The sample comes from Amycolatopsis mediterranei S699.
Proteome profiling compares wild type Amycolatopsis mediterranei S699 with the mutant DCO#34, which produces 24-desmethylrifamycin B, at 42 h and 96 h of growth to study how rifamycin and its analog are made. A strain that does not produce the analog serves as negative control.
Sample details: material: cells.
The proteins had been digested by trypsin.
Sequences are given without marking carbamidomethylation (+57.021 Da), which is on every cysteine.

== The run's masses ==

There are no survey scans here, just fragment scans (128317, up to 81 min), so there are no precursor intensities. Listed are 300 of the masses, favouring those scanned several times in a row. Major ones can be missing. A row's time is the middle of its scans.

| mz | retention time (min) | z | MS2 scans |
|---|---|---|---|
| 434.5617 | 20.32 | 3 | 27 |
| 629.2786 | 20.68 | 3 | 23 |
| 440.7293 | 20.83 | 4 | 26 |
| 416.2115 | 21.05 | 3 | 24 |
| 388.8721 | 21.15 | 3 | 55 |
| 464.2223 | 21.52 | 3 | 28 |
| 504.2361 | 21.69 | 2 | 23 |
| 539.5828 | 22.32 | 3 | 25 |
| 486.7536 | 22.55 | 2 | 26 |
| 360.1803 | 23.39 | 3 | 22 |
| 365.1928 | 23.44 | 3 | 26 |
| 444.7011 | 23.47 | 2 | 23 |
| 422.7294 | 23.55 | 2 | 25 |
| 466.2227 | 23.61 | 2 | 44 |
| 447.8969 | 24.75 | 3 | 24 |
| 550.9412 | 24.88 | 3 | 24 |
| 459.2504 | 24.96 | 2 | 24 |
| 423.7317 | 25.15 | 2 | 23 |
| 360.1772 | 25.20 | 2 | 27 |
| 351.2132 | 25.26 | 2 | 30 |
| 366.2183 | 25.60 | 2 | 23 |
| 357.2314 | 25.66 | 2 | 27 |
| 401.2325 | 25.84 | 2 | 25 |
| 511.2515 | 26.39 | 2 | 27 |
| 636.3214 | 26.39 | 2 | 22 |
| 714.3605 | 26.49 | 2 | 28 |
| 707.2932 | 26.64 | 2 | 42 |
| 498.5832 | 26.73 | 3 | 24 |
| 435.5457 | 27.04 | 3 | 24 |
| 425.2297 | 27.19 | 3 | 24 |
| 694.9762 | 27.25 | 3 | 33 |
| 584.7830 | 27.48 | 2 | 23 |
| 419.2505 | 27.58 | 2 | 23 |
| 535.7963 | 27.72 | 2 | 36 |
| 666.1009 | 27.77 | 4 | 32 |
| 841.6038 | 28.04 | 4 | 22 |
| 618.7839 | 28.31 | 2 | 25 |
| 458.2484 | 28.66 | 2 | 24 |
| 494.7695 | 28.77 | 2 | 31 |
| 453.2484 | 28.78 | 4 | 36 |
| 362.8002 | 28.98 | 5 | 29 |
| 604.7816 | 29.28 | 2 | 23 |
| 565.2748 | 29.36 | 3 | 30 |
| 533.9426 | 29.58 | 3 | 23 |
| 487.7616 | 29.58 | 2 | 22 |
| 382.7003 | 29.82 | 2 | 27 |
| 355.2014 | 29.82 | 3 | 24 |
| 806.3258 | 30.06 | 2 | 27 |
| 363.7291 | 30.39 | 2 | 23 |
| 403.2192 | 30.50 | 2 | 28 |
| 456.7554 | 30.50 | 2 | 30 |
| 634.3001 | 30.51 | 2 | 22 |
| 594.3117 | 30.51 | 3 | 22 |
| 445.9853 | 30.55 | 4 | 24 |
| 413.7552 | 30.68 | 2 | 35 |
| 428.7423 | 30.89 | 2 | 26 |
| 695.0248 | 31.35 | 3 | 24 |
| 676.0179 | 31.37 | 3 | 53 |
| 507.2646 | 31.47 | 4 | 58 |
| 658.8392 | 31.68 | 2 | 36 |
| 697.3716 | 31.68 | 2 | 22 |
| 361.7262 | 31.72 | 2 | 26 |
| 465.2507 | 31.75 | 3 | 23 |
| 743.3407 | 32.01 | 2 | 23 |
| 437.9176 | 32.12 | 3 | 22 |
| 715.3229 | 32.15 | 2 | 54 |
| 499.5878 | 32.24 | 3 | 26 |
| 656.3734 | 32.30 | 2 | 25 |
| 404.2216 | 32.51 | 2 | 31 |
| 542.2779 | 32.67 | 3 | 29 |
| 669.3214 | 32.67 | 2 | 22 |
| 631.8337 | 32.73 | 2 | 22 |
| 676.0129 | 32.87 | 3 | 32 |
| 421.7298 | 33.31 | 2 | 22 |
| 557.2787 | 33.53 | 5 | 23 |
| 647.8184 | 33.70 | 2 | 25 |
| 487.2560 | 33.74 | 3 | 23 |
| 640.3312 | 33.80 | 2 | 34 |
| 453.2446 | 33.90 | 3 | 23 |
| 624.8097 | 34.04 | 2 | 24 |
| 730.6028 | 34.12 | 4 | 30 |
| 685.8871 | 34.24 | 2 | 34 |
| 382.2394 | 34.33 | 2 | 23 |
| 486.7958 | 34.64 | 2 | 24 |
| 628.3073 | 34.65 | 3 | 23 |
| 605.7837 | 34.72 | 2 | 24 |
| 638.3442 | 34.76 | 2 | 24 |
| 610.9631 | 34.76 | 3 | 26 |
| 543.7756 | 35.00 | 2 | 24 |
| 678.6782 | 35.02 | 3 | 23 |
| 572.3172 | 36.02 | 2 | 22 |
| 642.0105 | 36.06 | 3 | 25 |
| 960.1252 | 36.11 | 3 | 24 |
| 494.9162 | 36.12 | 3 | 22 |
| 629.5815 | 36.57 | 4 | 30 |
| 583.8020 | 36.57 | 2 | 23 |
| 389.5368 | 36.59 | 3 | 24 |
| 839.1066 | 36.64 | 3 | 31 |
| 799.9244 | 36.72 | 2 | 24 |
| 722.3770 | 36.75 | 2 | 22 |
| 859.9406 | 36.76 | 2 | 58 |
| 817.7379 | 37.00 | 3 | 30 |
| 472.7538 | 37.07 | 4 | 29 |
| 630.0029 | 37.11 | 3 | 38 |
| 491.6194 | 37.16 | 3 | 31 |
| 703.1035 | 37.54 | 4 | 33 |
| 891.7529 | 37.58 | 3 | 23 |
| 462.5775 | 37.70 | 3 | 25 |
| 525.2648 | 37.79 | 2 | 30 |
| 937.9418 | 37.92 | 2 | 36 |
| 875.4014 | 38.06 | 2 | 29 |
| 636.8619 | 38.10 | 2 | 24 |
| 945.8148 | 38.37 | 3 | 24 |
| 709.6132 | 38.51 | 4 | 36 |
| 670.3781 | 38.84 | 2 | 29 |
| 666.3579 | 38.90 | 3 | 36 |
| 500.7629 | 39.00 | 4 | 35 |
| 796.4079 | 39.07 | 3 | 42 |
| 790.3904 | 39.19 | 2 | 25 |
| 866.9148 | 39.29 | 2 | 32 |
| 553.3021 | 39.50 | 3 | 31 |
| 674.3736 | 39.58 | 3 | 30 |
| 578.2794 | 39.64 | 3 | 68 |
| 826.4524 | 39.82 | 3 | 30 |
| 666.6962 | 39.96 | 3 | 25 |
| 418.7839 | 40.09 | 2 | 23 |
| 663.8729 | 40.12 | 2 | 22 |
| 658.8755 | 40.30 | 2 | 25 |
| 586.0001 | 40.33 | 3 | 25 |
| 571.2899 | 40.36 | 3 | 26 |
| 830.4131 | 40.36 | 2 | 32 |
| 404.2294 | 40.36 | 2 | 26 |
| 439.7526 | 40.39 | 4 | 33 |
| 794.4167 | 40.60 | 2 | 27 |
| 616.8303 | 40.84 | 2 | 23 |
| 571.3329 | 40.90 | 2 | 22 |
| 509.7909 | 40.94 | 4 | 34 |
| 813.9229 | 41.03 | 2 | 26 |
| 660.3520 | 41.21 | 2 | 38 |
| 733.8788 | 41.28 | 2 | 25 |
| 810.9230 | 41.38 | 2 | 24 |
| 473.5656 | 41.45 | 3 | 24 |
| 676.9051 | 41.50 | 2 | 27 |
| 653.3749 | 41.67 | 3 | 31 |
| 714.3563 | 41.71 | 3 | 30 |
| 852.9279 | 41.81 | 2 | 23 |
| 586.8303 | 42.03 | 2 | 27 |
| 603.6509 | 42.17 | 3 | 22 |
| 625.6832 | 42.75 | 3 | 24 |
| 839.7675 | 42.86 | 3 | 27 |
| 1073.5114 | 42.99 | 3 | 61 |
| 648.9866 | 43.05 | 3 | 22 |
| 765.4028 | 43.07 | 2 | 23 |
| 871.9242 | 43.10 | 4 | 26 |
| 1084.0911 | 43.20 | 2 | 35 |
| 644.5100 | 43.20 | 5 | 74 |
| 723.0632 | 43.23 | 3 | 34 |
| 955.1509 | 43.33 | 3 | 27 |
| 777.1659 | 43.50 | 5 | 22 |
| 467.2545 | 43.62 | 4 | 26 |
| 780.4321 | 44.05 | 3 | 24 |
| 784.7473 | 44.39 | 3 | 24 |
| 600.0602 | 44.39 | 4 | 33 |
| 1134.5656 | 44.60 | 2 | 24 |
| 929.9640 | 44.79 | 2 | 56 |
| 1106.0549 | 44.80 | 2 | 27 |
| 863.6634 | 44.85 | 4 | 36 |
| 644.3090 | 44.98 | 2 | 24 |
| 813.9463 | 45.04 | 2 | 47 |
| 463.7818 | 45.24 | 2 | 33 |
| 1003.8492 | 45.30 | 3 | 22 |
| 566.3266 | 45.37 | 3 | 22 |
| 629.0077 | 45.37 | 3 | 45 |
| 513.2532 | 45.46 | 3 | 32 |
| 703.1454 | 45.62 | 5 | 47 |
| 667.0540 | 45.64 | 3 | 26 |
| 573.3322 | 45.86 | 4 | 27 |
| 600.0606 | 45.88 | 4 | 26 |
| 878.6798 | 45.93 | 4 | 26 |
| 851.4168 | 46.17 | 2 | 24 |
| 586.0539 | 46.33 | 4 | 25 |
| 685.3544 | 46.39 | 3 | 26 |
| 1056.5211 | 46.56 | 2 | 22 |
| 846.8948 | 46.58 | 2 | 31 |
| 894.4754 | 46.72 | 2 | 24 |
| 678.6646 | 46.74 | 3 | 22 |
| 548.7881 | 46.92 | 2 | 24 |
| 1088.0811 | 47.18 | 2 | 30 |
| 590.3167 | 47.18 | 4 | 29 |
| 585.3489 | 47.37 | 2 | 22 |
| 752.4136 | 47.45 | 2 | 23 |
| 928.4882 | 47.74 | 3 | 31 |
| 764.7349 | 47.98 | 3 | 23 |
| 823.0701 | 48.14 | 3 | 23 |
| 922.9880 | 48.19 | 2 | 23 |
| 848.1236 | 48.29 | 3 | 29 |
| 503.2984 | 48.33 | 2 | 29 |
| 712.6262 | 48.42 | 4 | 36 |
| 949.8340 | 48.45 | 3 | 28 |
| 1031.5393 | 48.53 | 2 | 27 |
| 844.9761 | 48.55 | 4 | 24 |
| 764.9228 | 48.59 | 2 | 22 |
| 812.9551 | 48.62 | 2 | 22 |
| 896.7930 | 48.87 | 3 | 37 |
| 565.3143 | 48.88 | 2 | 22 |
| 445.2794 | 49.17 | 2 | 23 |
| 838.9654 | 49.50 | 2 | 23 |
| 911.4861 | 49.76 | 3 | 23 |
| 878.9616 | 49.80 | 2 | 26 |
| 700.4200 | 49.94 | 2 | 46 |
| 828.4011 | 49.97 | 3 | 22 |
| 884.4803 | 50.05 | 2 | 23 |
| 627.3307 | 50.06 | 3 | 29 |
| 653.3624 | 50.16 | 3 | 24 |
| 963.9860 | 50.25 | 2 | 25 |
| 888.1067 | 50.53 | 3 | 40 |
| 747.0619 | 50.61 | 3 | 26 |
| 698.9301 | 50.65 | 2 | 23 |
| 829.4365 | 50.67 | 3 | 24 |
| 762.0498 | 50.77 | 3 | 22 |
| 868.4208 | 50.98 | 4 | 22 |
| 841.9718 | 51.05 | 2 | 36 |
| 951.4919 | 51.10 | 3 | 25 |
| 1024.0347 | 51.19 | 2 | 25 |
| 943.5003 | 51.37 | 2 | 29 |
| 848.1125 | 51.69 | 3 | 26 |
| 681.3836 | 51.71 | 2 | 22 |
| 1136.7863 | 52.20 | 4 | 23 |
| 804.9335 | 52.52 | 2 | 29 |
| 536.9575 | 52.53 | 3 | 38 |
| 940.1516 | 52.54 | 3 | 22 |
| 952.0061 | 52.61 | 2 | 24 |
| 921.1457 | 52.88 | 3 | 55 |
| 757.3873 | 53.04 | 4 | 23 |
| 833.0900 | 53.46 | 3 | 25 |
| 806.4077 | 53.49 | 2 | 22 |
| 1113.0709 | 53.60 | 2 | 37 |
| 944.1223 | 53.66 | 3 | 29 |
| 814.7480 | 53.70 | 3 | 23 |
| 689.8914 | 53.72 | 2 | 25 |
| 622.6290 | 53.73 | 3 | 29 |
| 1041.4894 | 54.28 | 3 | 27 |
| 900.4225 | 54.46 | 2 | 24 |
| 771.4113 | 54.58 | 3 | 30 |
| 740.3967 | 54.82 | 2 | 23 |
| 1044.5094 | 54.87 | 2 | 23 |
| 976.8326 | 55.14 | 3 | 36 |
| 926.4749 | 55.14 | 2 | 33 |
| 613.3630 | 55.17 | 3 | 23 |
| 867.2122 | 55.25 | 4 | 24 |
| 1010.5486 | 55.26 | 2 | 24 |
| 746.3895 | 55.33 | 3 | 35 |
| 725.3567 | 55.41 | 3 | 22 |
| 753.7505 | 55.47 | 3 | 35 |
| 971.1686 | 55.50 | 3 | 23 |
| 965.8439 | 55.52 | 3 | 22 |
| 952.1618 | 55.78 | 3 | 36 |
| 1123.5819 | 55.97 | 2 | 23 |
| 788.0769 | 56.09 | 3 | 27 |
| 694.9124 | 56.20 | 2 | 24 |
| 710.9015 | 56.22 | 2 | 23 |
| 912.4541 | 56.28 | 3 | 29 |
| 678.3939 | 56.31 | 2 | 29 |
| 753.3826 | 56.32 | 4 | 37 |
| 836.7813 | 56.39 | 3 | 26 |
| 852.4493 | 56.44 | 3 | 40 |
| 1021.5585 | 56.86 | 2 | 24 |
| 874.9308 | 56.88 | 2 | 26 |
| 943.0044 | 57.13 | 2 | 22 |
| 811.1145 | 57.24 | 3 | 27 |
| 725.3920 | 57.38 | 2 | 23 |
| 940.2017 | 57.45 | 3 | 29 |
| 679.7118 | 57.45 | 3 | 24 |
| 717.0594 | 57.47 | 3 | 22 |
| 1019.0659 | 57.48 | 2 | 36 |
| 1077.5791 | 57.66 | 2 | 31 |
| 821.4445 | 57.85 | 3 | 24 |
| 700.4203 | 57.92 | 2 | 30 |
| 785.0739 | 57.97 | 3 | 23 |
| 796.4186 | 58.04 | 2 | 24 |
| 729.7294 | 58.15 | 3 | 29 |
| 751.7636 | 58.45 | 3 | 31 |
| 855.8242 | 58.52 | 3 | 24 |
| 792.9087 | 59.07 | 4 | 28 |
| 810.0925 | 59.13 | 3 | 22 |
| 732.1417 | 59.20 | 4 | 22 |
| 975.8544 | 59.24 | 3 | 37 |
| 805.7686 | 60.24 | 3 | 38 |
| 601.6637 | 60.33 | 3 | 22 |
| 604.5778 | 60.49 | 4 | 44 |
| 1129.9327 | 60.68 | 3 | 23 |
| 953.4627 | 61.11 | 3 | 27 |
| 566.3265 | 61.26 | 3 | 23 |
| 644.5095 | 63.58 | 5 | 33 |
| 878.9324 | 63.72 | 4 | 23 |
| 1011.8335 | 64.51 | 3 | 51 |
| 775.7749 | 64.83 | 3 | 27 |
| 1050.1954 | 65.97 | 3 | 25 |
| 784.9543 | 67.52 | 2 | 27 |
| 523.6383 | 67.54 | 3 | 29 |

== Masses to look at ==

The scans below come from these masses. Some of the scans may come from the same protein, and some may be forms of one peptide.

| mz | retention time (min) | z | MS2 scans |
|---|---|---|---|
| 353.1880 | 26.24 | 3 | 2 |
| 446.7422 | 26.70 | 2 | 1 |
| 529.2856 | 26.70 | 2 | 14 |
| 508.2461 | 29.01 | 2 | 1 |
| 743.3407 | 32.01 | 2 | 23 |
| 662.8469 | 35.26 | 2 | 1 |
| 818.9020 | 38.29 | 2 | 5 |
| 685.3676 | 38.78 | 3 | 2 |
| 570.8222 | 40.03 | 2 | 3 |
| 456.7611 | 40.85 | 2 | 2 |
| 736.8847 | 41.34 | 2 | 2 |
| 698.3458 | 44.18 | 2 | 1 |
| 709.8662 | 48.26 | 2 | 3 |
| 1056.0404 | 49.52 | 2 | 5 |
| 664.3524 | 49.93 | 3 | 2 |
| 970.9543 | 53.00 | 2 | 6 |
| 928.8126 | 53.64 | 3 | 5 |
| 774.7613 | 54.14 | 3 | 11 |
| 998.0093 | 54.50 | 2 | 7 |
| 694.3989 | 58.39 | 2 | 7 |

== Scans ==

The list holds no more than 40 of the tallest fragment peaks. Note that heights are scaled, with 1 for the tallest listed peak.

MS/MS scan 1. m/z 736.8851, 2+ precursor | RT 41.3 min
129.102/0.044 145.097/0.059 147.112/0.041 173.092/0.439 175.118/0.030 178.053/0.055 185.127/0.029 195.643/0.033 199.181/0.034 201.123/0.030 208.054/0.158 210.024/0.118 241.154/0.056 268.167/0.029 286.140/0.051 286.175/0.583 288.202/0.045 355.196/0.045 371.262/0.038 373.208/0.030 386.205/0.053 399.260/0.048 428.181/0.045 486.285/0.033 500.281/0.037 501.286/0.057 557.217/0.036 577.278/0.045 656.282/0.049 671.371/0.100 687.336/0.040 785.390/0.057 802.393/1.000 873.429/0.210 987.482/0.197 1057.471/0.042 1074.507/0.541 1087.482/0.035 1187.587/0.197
Assignment: TALLSNAPGASDEVK (0.99)
Protein: HAD family hydrolase (RAM_41030, A0A9R0P5F5)
Fragment matches:
  147.11 y1
  577.28 y5
  802.39 y8
  873.43 y9
  1074.51 y11
  1187.59 y12
  173.09 b2
  286.18 b3
  399.26 b4
  671.37 b7
  129.10 y1-H2O
  687.34 y7-H2O
  1057.47 y11-NH3
  268.17 b3-H2O
  145.10 a2
  371.26 a4
  185.13 int AL
  201.12 int LS
  386.21 int LSNA
  557.22 int PGASDE

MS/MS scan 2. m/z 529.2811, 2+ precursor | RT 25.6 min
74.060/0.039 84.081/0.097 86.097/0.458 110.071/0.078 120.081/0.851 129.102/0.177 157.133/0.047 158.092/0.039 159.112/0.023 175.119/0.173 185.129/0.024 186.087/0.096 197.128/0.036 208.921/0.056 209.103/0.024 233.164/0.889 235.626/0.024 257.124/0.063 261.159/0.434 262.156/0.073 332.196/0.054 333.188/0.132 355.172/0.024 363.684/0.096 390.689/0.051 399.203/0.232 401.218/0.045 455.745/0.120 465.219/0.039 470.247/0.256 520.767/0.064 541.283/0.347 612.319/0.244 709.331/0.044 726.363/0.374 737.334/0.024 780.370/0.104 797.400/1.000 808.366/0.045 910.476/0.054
Assignment: FLANAAHASR (0.99)
Protein: NAD-dependent aldehyde dehydrogenase (RAM_04490, A0A9R0U6D4)
Fragment matches:
  175.12 y1
  333.19 y3
  470.25 y4
  541.28 y5
  612.32 y6
  726.36 y7
  363.68 y7++
  797.40 y8
  399.20 y8++
  910.48 y9
  455.75 y9++
  261.16 b2
  332.20 b3
  158.09 y1-NH3
  709.33 y7-NH3
  355.17 y7-NH3++
  780.37 y8-NH3
  390.69 y8-NH3++
  233.16 a2
  520.77 prec-NH3++
  157.13 int LA-CO
  185.13 int LA
  186.09 int AN
  209.10 int AH
  257.12 int ANA
  86.10 Imm-L/I
  110.07 Imm-H
  120.08 Imm-F

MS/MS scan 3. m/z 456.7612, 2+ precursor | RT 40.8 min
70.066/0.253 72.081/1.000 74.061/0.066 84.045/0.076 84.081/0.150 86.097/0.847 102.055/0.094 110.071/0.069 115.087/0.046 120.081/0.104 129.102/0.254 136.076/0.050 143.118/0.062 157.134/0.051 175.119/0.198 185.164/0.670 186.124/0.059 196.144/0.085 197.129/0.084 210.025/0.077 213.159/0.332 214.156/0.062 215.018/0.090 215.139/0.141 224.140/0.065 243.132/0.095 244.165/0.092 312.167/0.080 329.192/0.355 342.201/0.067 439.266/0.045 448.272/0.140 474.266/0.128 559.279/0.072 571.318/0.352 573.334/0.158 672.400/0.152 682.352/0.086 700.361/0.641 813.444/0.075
Assignment: VLELEPGR (0.99)
Protein: Activator of HSP90 ATPase (RAM_24030, A0A9R0UA29)
Fragment matches:
  175.12 y1
  329.19 y3
  571.32 y5
  700.36 y6
  813.44 y7
  213.16 b2
  342.20 b3
  312.17 y3-NH3
  682.35 y6-H2O
  185.16 a2
  215.14 int LE-CO
  243.13 int LE
  70.07 Imm-P
  72.08 Imm-V
  84.05 Imm-E-H2O
  86.10 Imm-L/I
  102.06 Imm-E

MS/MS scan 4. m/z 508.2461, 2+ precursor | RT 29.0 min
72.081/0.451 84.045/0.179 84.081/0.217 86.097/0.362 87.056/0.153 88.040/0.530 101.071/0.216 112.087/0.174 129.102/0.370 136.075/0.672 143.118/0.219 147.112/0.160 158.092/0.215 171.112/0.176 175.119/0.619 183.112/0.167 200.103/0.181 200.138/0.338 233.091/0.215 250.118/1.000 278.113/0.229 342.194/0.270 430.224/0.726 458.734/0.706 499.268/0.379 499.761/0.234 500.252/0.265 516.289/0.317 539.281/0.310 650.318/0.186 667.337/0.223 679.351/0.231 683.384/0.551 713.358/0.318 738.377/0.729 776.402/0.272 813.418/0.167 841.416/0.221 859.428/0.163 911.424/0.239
Assignment: NYAQYQTK (0.99)
Protein: Nitroreductase (RAM_15385, A0A9R0U8H8)
Fragment matches:
  147.11 y1
  539.28 y4
  667.34 y5
  738.38 y6
  278.11 b2
  129.10 y1-H2O
  650.32 y5-NH3
  87.06 a1
  250.12 a2
  84.05 Imm-Q-NH3
  84.08 Imm-K-NH3
  101.07 Imm-Q
  136.08 Imm-Y

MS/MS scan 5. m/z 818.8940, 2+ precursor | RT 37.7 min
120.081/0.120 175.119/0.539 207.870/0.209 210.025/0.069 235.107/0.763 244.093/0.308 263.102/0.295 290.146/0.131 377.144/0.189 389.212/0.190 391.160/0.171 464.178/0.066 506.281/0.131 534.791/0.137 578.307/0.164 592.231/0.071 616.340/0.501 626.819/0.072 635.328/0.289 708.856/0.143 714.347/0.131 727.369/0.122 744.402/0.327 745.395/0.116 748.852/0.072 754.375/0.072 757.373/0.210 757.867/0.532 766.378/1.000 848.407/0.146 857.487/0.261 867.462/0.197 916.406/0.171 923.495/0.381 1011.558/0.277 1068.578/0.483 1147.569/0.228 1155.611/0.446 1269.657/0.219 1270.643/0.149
Assignment: DQFVAEVSASEGQAAK (0.90)
Protein: NAD-dependent aldehyde dehydrogenase (RAM_04490, A0A9R0U6D4)
Fragment matches:
  848.41 y9
  1147.57 y12
  244.09 b2
  391.16 b3
  120.08 Imm-F

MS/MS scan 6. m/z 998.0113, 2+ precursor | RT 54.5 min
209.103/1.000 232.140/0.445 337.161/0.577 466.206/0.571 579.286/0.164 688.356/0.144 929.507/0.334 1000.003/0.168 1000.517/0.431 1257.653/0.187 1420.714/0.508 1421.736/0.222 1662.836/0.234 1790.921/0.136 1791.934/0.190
Assignment: GFM[Oxidation]LPGNYRLVVDPSTGR (0.30)
Protein: CU044_5270 family protein (RAM_00385, A0A9R0NQ60), if the peptide is right
Fragment matches:
  232.14 y2
  1790.92 y16
  1662.84 b15
  1791.93 y16 isotope

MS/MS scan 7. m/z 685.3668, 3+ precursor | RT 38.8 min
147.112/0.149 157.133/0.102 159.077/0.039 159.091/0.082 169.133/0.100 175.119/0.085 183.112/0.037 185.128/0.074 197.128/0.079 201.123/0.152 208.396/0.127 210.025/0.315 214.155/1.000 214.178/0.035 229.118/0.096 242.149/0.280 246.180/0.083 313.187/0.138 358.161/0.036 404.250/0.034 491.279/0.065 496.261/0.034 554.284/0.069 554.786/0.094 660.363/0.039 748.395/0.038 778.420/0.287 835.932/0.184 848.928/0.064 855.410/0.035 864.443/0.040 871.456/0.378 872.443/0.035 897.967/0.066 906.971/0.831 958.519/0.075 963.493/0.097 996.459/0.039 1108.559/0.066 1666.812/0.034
Assignment: unassigned

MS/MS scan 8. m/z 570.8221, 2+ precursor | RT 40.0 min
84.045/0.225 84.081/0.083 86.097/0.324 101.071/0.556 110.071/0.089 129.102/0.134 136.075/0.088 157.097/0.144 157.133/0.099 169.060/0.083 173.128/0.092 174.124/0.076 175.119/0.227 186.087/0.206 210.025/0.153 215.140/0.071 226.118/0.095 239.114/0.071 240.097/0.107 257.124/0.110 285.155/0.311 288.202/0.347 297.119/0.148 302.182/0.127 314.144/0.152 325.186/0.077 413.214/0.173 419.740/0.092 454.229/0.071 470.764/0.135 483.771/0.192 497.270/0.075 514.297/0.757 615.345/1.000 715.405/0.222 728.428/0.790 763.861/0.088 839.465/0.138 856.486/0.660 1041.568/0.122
Assignment: VGQQITPELR (0.99)
Protein: Roadblock/LC7 family protein (RAM_43770, A0A9R0P6H8)
Fragment matches:
  175.12 y1
  288.20 y2
  514.30 y4
  615.35 y5
  728.43 y6
  856.49 y7
  1041.57 y9
  157.10 b2
  285.16 b3
  413.21 b4
  497.27 y4-NH3
  839.47 y7-NH3
  419.74 y7-H2O++
  483.77 y8-H2O++
  129.10 a2
  186.09 int GQ
  215.14 int IT
  257.12 int QQ
  314.14 int GQQ
  84.05 Imm-E-H2O
  86.10 Imm-L/I
  101.07 Imm-Q

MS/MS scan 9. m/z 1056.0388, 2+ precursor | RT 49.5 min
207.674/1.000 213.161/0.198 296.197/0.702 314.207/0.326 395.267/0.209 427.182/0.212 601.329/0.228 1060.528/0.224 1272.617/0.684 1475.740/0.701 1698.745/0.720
Assignment: VLTVPEAEPDWTTAPDLTR (0.90)
Protein: NAD-dependent aldehyde dehydrogenase (RAM_04490, A0A9R0U6D4)
Fragment matches:
  601.33 y5
  1060.53 y9
  1272.62 y11
  213.16 b2
  314.21 b3
  296.20 b3-H2O
  395.27 b4-H2O
  427.18 int PEAE

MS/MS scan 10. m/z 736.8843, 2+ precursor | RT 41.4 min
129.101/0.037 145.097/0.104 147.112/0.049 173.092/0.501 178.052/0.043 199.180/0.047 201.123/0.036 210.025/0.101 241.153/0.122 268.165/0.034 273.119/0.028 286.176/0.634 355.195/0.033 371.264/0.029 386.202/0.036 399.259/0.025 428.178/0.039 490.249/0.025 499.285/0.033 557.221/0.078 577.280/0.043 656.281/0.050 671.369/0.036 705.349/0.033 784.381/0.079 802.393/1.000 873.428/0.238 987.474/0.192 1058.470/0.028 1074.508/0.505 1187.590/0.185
Same precursor as scan 1 and at about the same time. The peaks in common include that scan's b4, b7, y1, y5, y8, y9, y11 and y12.
Assignment: TALLSNAPGASDEVK (0.99)
Protein: HAD family hydrolase (RAM_41030, A0A9R0P5F5)
Fragment matches:
  147.11 y1
  490.25 y4
  577.28 y5
  802.39 y8
  873.43 y9
  987.47 y10
  1074.51 y11
  1187.59 y12
  173.09 b2
  286.18 b3
  399.26 b4
  671.37 b7
  129.10 y1-H2O
  784.38 y8-H2O
  268.17 b3-H2O
  145.10 a2
  371.26 a4
  201.12 int LS
  273.12 int SNA
  386.20 int LSNA
  428.18 int PGASD
  557.22 int PGASDE

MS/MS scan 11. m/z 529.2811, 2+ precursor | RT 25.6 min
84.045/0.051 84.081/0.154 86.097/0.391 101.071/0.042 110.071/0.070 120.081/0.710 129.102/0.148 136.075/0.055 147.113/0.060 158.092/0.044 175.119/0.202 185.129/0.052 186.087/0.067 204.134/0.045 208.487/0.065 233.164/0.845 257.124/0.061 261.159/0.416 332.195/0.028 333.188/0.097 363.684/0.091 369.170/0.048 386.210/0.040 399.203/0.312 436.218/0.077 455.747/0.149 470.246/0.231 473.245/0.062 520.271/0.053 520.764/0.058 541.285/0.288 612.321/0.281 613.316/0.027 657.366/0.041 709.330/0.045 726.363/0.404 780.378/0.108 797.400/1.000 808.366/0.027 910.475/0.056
Same precursor as scan 2 and at about the same time. Recurring here: scan 2's y5, y6, y7, y7++, y8, y8++, y9 and y9++.
Assignment: FLANAAHASR (0.99)
Protein: NAD-dependent aldehyde dehydrogenase (RAM_04490, A0A9R0U6D4)
Fragment matches:
  175.12 y1
  333.19 y3
  470.25 y4
  541.29 y5
  612.32 y6
  726.36 y7
  363.68 y7++
  797.40 y8
  399.20 y8++
  910.48 y9
  455.75 y9++
  261.16 b2
  332.20 b3
  158.09 y1-NH3
  709.33 y7-NH3
  780.38 y8-NH3
  233.16 a2
  520.27 prec-H2O++
  520.76 prec-NH3++
  185.13 int LA
  186.09 int AN
  257.12 int ANA
  86.10 Imm-L/I
  110.07 Imm-H
  120.08 Imm-F

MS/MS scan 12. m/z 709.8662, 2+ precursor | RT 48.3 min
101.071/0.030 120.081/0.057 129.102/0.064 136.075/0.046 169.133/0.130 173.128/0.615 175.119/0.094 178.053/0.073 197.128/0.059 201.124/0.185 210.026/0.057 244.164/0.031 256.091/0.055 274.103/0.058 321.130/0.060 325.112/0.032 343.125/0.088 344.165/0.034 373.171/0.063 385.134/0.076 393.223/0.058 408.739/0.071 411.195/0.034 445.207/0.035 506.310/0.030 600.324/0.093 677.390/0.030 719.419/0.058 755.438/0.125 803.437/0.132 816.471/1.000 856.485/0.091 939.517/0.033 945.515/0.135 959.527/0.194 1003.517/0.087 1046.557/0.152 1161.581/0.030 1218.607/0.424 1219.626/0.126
Assignment: TVGDTEPGGVIAFR (0.99)
Protein: Activator of HSP90 ATPase (RAM_24030, A0A9R0UA29)
Fragment matches:
  175.12 y1
  393.22 y3
  506.31 y4
  719.42 y7
  816.47 y8
  408.74 y8++
  945.52 y9
  1046.56 y10
  1161.58 y11
  1218.61 y12
  201.12 b2
  373.17 b4
  173.13 a2
  256.09 int GDT-H2O
  274.10 int GDT
  120.08 Imm-F

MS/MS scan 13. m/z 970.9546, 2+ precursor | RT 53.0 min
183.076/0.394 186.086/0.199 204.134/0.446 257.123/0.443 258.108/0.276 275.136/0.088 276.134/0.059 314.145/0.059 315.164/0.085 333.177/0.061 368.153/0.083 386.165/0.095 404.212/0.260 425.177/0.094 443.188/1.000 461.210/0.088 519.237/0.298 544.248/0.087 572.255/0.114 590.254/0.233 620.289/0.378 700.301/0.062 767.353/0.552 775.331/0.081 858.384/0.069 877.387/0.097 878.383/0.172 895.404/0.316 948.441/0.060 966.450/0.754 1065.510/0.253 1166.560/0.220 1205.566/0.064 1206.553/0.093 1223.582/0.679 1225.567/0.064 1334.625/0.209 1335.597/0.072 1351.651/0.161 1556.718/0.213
Assignment: unassigned

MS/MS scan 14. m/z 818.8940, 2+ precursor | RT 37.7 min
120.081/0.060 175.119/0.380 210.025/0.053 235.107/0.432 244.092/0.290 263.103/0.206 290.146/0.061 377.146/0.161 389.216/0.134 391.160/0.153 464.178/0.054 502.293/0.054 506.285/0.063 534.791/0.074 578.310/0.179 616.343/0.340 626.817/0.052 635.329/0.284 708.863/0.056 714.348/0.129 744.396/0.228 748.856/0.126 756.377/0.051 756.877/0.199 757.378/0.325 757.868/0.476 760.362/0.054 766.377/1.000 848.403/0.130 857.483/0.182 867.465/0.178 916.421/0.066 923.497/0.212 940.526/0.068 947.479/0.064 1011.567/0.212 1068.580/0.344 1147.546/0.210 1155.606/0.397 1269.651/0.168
The same precursor as scan 5 and at about the same time. The peaks in common include that scan's b2, b3, y9 and y12.
Assignment: DQFVAEVSASEGQAAK (0.90)
Protein: NAD-dependent aldehyde dehydrogenase (RAM_04490, A0A9R0U6D4)
Fragment matches:
  848.40 y9
  947.48 y10
  1147.55 y12
  244.09 b2
  391.16 b3
  120.08 Imm-F

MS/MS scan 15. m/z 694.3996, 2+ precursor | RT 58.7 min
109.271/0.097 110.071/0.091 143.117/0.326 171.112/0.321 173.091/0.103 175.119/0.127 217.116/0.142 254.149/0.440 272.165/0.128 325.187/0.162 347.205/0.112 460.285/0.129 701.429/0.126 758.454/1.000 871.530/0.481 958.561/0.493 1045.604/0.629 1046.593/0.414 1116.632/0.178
Assignment: not identified

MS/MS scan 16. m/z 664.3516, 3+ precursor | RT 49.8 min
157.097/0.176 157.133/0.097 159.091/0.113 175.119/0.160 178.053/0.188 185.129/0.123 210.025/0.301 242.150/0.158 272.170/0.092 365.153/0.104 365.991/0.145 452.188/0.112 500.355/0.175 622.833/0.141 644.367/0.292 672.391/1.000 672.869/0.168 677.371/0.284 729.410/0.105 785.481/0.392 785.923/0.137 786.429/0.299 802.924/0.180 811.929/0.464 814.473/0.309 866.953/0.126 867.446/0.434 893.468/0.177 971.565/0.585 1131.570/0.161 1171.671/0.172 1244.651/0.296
Assignment: unassigned

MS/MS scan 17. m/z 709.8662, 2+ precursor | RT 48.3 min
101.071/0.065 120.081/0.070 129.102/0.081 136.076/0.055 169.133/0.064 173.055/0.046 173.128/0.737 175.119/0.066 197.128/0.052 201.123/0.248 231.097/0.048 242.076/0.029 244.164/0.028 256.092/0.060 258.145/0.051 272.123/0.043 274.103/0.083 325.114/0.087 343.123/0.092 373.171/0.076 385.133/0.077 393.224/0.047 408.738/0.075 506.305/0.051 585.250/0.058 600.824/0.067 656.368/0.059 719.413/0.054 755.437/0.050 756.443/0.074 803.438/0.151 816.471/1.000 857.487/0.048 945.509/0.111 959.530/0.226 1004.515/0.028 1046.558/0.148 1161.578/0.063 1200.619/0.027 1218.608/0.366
The same precursor as scan 12 and at about the same time. Shared peaks include scan 12's y4, y7, y8, y8++, y9, y10, y11 and y12.
Assignment: TVGDTEPGGVIAFR (0.99)
Protein: Activator of HSP90 ATPase (RAM_24030, A0A9R0UA29)
Fragment matches:
  175.12 y1
  393.22 y3
  506.31 y4
  719.41 y7
  816.47 y8
  408.74 y8++
  945.51 y9
  1046.56 y10
  1161.58 y11
  1218.61 y12
  201.12 b2
  258.15 b3
  373.17 b4
  585.25 b6-H2O
  173.13 a2
  173.06 int GD
  231.10 int TE
  256.09 int GDT-H2O
  272.12 int VGD
  274.10 int GDT
  120.08 Imm-F

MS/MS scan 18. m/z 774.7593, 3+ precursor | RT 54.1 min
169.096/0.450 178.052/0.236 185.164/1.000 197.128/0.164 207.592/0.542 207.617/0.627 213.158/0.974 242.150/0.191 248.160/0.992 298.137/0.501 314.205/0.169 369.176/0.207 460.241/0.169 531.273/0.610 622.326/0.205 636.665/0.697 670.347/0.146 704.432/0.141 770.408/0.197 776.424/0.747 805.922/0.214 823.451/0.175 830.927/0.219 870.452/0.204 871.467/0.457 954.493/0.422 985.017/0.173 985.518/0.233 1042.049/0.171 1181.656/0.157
Assignment: unassigned

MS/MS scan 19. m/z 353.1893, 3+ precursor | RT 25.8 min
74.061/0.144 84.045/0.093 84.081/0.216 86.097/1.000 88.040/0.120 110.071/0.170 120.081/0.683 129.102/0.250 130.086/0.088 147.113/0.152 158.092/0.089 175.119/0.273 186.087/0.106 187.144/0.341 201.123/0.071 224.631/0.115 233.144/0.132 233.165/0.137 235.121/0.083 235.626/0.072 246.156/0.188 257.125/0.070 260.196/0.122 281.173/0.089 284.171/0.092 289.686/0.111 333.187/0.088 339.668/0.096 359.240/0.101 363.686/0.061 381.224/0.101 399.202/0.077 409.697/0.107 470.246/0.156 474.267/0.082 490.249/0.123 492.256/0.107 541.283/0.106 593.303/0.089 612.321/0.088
The same neutral mass as scan 2, at another charge and at about the same time. Recurring here: scan 2's y1, y3, y4, y5, y6, y7++ and y8++.
Assignment: FLANAAHASR (0.99)
Protein: NAD-dependent aldehyde dehydrogenase (RAM_04490, A0A9R0U6D4)
Fragment matches:
  175.12 y1
  333.19 y3
  470.25 y4
  235.63 y4++
  541.28 y5
  612.32 y6
  363.69 y7++
  399.20 y8++
  158.09 y1-NH3
  233.17 a2
  186.09 int AN
  257.13 int ANA
  86.10 Imm-L/I
  110.07 Imm-H
  120.08 Imm-F

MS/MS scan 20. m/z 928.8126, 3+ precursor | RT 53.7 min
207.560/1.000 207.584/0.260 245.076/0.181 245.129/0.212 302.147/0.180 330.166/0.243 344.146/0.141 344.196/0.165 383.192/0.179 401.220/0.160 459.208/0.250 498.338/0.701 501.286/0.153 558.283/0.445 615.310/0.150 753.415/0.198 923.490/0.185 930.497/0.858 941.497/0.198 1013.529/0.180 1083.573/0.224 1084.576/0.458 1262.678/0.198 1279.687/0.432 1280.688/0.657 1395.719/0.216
Assignment: unassigned

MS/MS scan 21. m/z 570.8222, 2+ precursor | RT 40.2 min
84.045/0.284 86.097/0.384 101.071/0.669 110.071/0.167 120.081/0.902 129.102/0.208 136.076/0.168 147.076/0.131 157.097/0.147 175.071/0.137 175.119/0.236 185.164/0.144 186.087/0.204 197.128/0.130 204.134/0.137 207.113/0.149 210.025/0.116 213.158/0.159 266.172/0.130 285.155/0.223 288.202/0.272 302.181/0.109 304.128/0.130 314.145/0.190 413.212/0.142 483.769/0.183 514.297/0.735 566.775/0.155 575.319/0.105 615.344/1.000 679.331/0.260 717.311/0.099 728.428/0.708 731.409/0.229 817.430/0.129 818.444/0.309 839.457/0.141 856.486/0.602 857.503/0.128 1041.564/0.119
Same precursor as scan 8 and at about the same time. Recurring here: scan 8's b4, y1, y2, y4, y5, y6, y7 and y9.
Assignment: VGQQITPELR (0.99)
Protein: Roadblock/LC7 family protein (RAM_43770, A0A9R0P6H8)
Fragment matches:
  175.12 y1
  288.20 y2
  514.30 y4
  615.34 y5
  728.43 y6
  856.49 y7
  1041.56 y9
  157.10 b2
  285.16 b3
  413.21 b4
  839.46 y7-NH3
  483.77 y8-H2O++
  129.10 a2
  186.09 int GQ
  314.15 int GQQ
  84.05 Imm-E-H2O
  86.10 Imm-L/I
  101.07 Imm-Q

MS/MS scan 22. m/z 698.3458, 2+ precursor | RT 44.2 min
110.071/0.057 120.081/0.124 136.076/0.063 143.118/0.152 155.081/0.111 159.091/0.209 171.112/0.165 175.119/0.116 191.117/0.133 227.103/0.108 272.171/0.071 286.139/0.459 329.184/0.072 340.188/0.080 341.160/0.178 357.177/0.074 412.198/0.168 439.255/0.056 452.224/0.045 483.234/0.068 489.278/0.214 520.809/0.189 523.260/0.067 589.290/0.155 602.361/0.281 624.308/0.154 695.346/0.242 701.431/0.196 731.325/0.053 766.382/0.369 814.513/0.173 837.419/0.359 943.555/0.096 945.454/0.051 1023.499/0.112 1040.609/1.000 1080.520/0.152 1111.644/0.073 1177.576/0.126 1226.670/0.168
Assignment: AFPGWAAATAYNR (0.99)
Protein: NAD-dependent aldehyde dehydrogenase (RAM_04490, A0A9R0U6D4)
Fragment matches:
  175.12 y1
  452.22 y3
  523.26 y4
  624.31 y5
  695.35 y6
  766.38 y7
  837.42 y8
  1023.50 y9
  1080.52 y10
  1177.58 y11
  589.29 y11++
  191.12 a2
  341.16 int PGW
  412.20 int PGWA
  483.23 int PGWAA
  120.08 Imm-F
  136.08 Imm-Y
  159.09 Imm-W
Further peaks fit a co-eluting peptide: VADAPELVIGSGIR [z=2] - b2 171.11, b3 286.14, b4 357.18, y5 489.28, y6 602.36, y7 701.43, y8 814.51, y9 943.56, y10 1040.61, y11 1111.64, y12 1226.67

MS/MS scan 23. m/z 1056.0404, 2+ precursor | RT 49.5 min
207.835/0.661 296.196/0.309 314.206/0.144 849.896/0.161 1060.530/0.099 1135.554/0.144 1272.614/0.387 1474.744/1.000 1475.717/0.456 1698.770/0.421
The same precursor as scan 9 and at about the same time. The peaks in common include scan 9's b3, y9 and y11.
Assignment: VLTVPEAEPDWTTAPDLTR (0.60)
Protein: NAD-dependent aldehyde dehydrogenase (RAM_04490, A0A9R0U6D4), if the peptide is right
Fragment matches:
  1060.53 y9
  1272.61 y11
  1698.77 y15
  849.90 y15++
  314.21 b3
  296.20 b3-H2O

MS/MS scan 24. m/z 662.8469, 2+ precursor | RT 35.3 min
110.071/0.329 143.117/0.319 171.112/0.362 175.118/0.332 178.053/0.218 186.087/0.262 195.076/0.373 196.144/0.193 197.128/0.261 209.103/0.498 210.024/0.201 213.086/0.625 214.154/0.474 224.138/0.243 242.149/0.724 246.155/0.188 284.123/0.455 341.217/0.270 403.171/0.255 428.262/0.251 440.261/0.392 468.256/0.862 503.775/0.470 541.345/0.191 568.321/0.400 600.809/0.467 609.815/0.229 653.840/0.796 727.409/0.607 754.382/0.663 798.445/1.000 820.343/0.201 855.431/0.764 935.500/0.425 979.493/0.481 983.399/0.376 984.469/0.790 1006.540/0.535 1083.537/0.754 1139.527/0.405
Assignment: QLVETGEGAPAPR (0.99)
Protein: Activator of HSP90 ATPase (RAM_24030, A0A9R0UA29)
Fragment matches:
  175.12 y1
  440.26 y4
  568.32 y6
  754.38 y8
  855.43 y9
  984.47 y10
  1083.54 y11
  242.15 b2
  341.22 b3
  224.14 b2-H2O
  214.15 a2
  653.84 prec-H2O++

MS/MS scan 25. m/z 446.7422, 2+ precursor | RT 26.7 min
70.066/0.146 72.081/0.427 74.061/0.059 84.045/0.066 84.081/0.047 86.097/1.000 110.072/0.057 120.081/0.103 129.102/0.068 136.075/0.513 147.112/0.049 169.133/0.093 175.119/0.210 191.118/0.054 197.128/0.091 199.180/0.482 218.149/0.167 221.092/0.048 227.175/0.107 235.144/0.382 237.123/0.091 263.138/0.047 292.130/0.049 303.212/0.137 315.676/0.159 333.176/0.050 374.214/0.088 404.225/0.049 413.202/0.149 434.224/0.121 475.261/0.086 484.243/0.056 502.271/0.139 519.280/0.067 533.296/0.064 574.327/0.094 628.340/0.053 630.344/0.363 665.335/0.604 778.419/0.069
Assignment: VYPVTDAK (0.99)
Protein: NAD-dependent aldehyde dehydrogenase (RAM_04490, A0A9R0U6D4)
Fragment matches:
  147.11 y1
  218.15 y2
  333.18 y3
  434.22 y4
  533.30 y5
  630.34 y6
  315.68 y6++
  263.14 b2
  129.10 y1-H2O
  235.14 a2
  413.20 int PVTD
  484.24 int PVTDA
  70.07 Imm-P
  72.08 Imm-V
  74.06 Imm-T
  84.08 Imm-K-NH3
  136.08 Imm-Y
Further peaks fit a co-eluting peptide: IIYQAQR [z=2] - y1 175.12, b2 227.18, y3 374.21, y4 502.27, y5 665.34, y6 778.42

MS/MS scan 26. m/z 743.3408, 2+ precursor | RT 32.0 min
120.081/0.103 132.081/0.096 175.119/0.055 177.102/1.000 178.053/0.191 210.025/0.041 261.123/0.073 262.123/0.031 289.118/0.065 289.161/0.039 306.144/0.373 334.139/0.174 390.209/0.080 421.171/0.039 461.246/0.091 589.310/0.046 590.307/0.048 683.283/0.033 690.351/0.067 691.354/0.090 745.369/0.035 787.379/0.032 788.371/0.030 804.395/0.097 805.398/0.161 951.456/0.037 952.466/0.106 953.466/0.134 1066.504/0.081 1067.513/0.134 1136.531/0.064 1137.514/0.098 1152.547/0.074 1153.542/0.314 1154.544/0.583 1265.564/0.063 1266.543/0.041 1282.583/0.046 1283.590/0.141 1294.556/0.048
Assignment: YANGQGGDGQYVTR (0.35)
Protein: Alpha-xylosidase (RAM_23180, A0A9R0NYP9), if the peptide is right
Fragment matches:
  175.12 y1
  952.47 y9
  1137.51 y11
  1294.56 b13-NH3

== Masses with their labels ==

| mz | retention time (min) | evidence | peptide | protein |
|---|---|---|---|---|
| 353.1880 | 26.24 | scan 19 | FLANAAHASR | NAD-dependent aldehyde dehydrogenase (A0A9R0U6D4) |
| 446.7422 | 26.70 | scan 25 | VYPVTDAK | NAD-dependent aldehyde dehydrogenase (A0A9R0U6D4) |
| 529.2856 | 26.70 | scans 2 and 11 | FLANAAHASR | NAD-dependent aldehyde dehydrogenase (A0A9R0U6D4) |
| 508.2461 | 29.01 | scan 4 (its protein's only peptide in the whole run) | NYAQYQTK | Nitroreductase (A0A9R0U8H8) (rests on one peptide) |
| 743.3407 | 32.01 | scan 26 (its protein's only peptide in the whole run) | YANGQGGDGQYVTR (only a guess) | Alpha-xylosidase (A0A9R0NYP9), if the peptide is right (rests on one peptide) |
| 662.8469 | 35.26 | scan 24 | QLVETGEGAPAPR | Activator of HSP90 ATPase (A0A9R0UA29) |
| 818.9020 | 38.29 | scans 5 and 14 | DQFVAEVSASEGQAAK | NAD-dependent aldehyde dehydrogenase (A0A9R0U6D4) |
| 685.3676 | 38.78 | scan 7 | no label | - |
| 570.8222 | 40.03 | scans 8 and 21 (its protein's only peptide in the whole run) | VGQQITPELR | Roadblock/LC7 family protein (A0A9R0P6H8) (rests on one peptide) |
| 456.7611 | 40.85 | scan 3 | VLELEPGR | Activator of HSP90 ATPase (A0A9R0UA29) |
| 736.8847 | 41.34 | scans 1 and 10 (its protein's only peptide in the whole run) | TALLSNAPGASDEVK | HAD family hydrolase (A0A9R0P5F5) (rests on one peptide) |
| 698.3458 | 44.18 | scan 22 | AFPGWAAATAYNR | NAD-dependent aldehyde dehydrogenase (A0A9R0U6D4) |
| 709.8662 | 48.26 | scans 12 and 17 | TVGDTEPGGVIAFR | Activator of HSP90 ATPase (A0A9R0UA29) |
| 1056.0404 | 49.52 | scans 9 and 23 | VLTVPEAEPDWTTAPDLTR | NAD-dependent aldehyde dehydrogenase (A0A9R0U6D4) |
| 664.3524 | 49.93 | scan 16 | no label | - |
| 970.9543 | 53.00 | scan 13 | no label | - |
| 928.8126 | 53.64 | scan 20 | no label | - |
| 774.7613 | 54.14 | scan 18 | no label | - |
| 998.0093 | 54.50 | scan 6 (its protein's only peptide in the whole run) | GFM[Oxidation]LPGNYRLVVDPSTGR (only a guess) | CU044_5270 family protein (A0A9R0NQ60), if the peptide is right (rests on one peptide) |
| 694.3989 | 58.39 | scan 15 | no label | - |

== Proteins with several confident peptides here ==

- Scans 2, 5, 9, 11, 14, 19, 22 and 25: 5 peptides of NAD-dependent aldehyde dehydrogenase (RAM_04490, A0A9R0U6D4). These scans cover residues 27-34, 37-46, 59-71, 87-102 and 254-272 of its 288 residues. Scan 23 may belong here too.
- Scans 3, 12, 17 and 24: 3 peptides of Activator of HSP90 ATPase (RAM_24030, A0A9R0UA29). These scans cover residues 35-48, 58-65 and 126-138 of its 146 residues.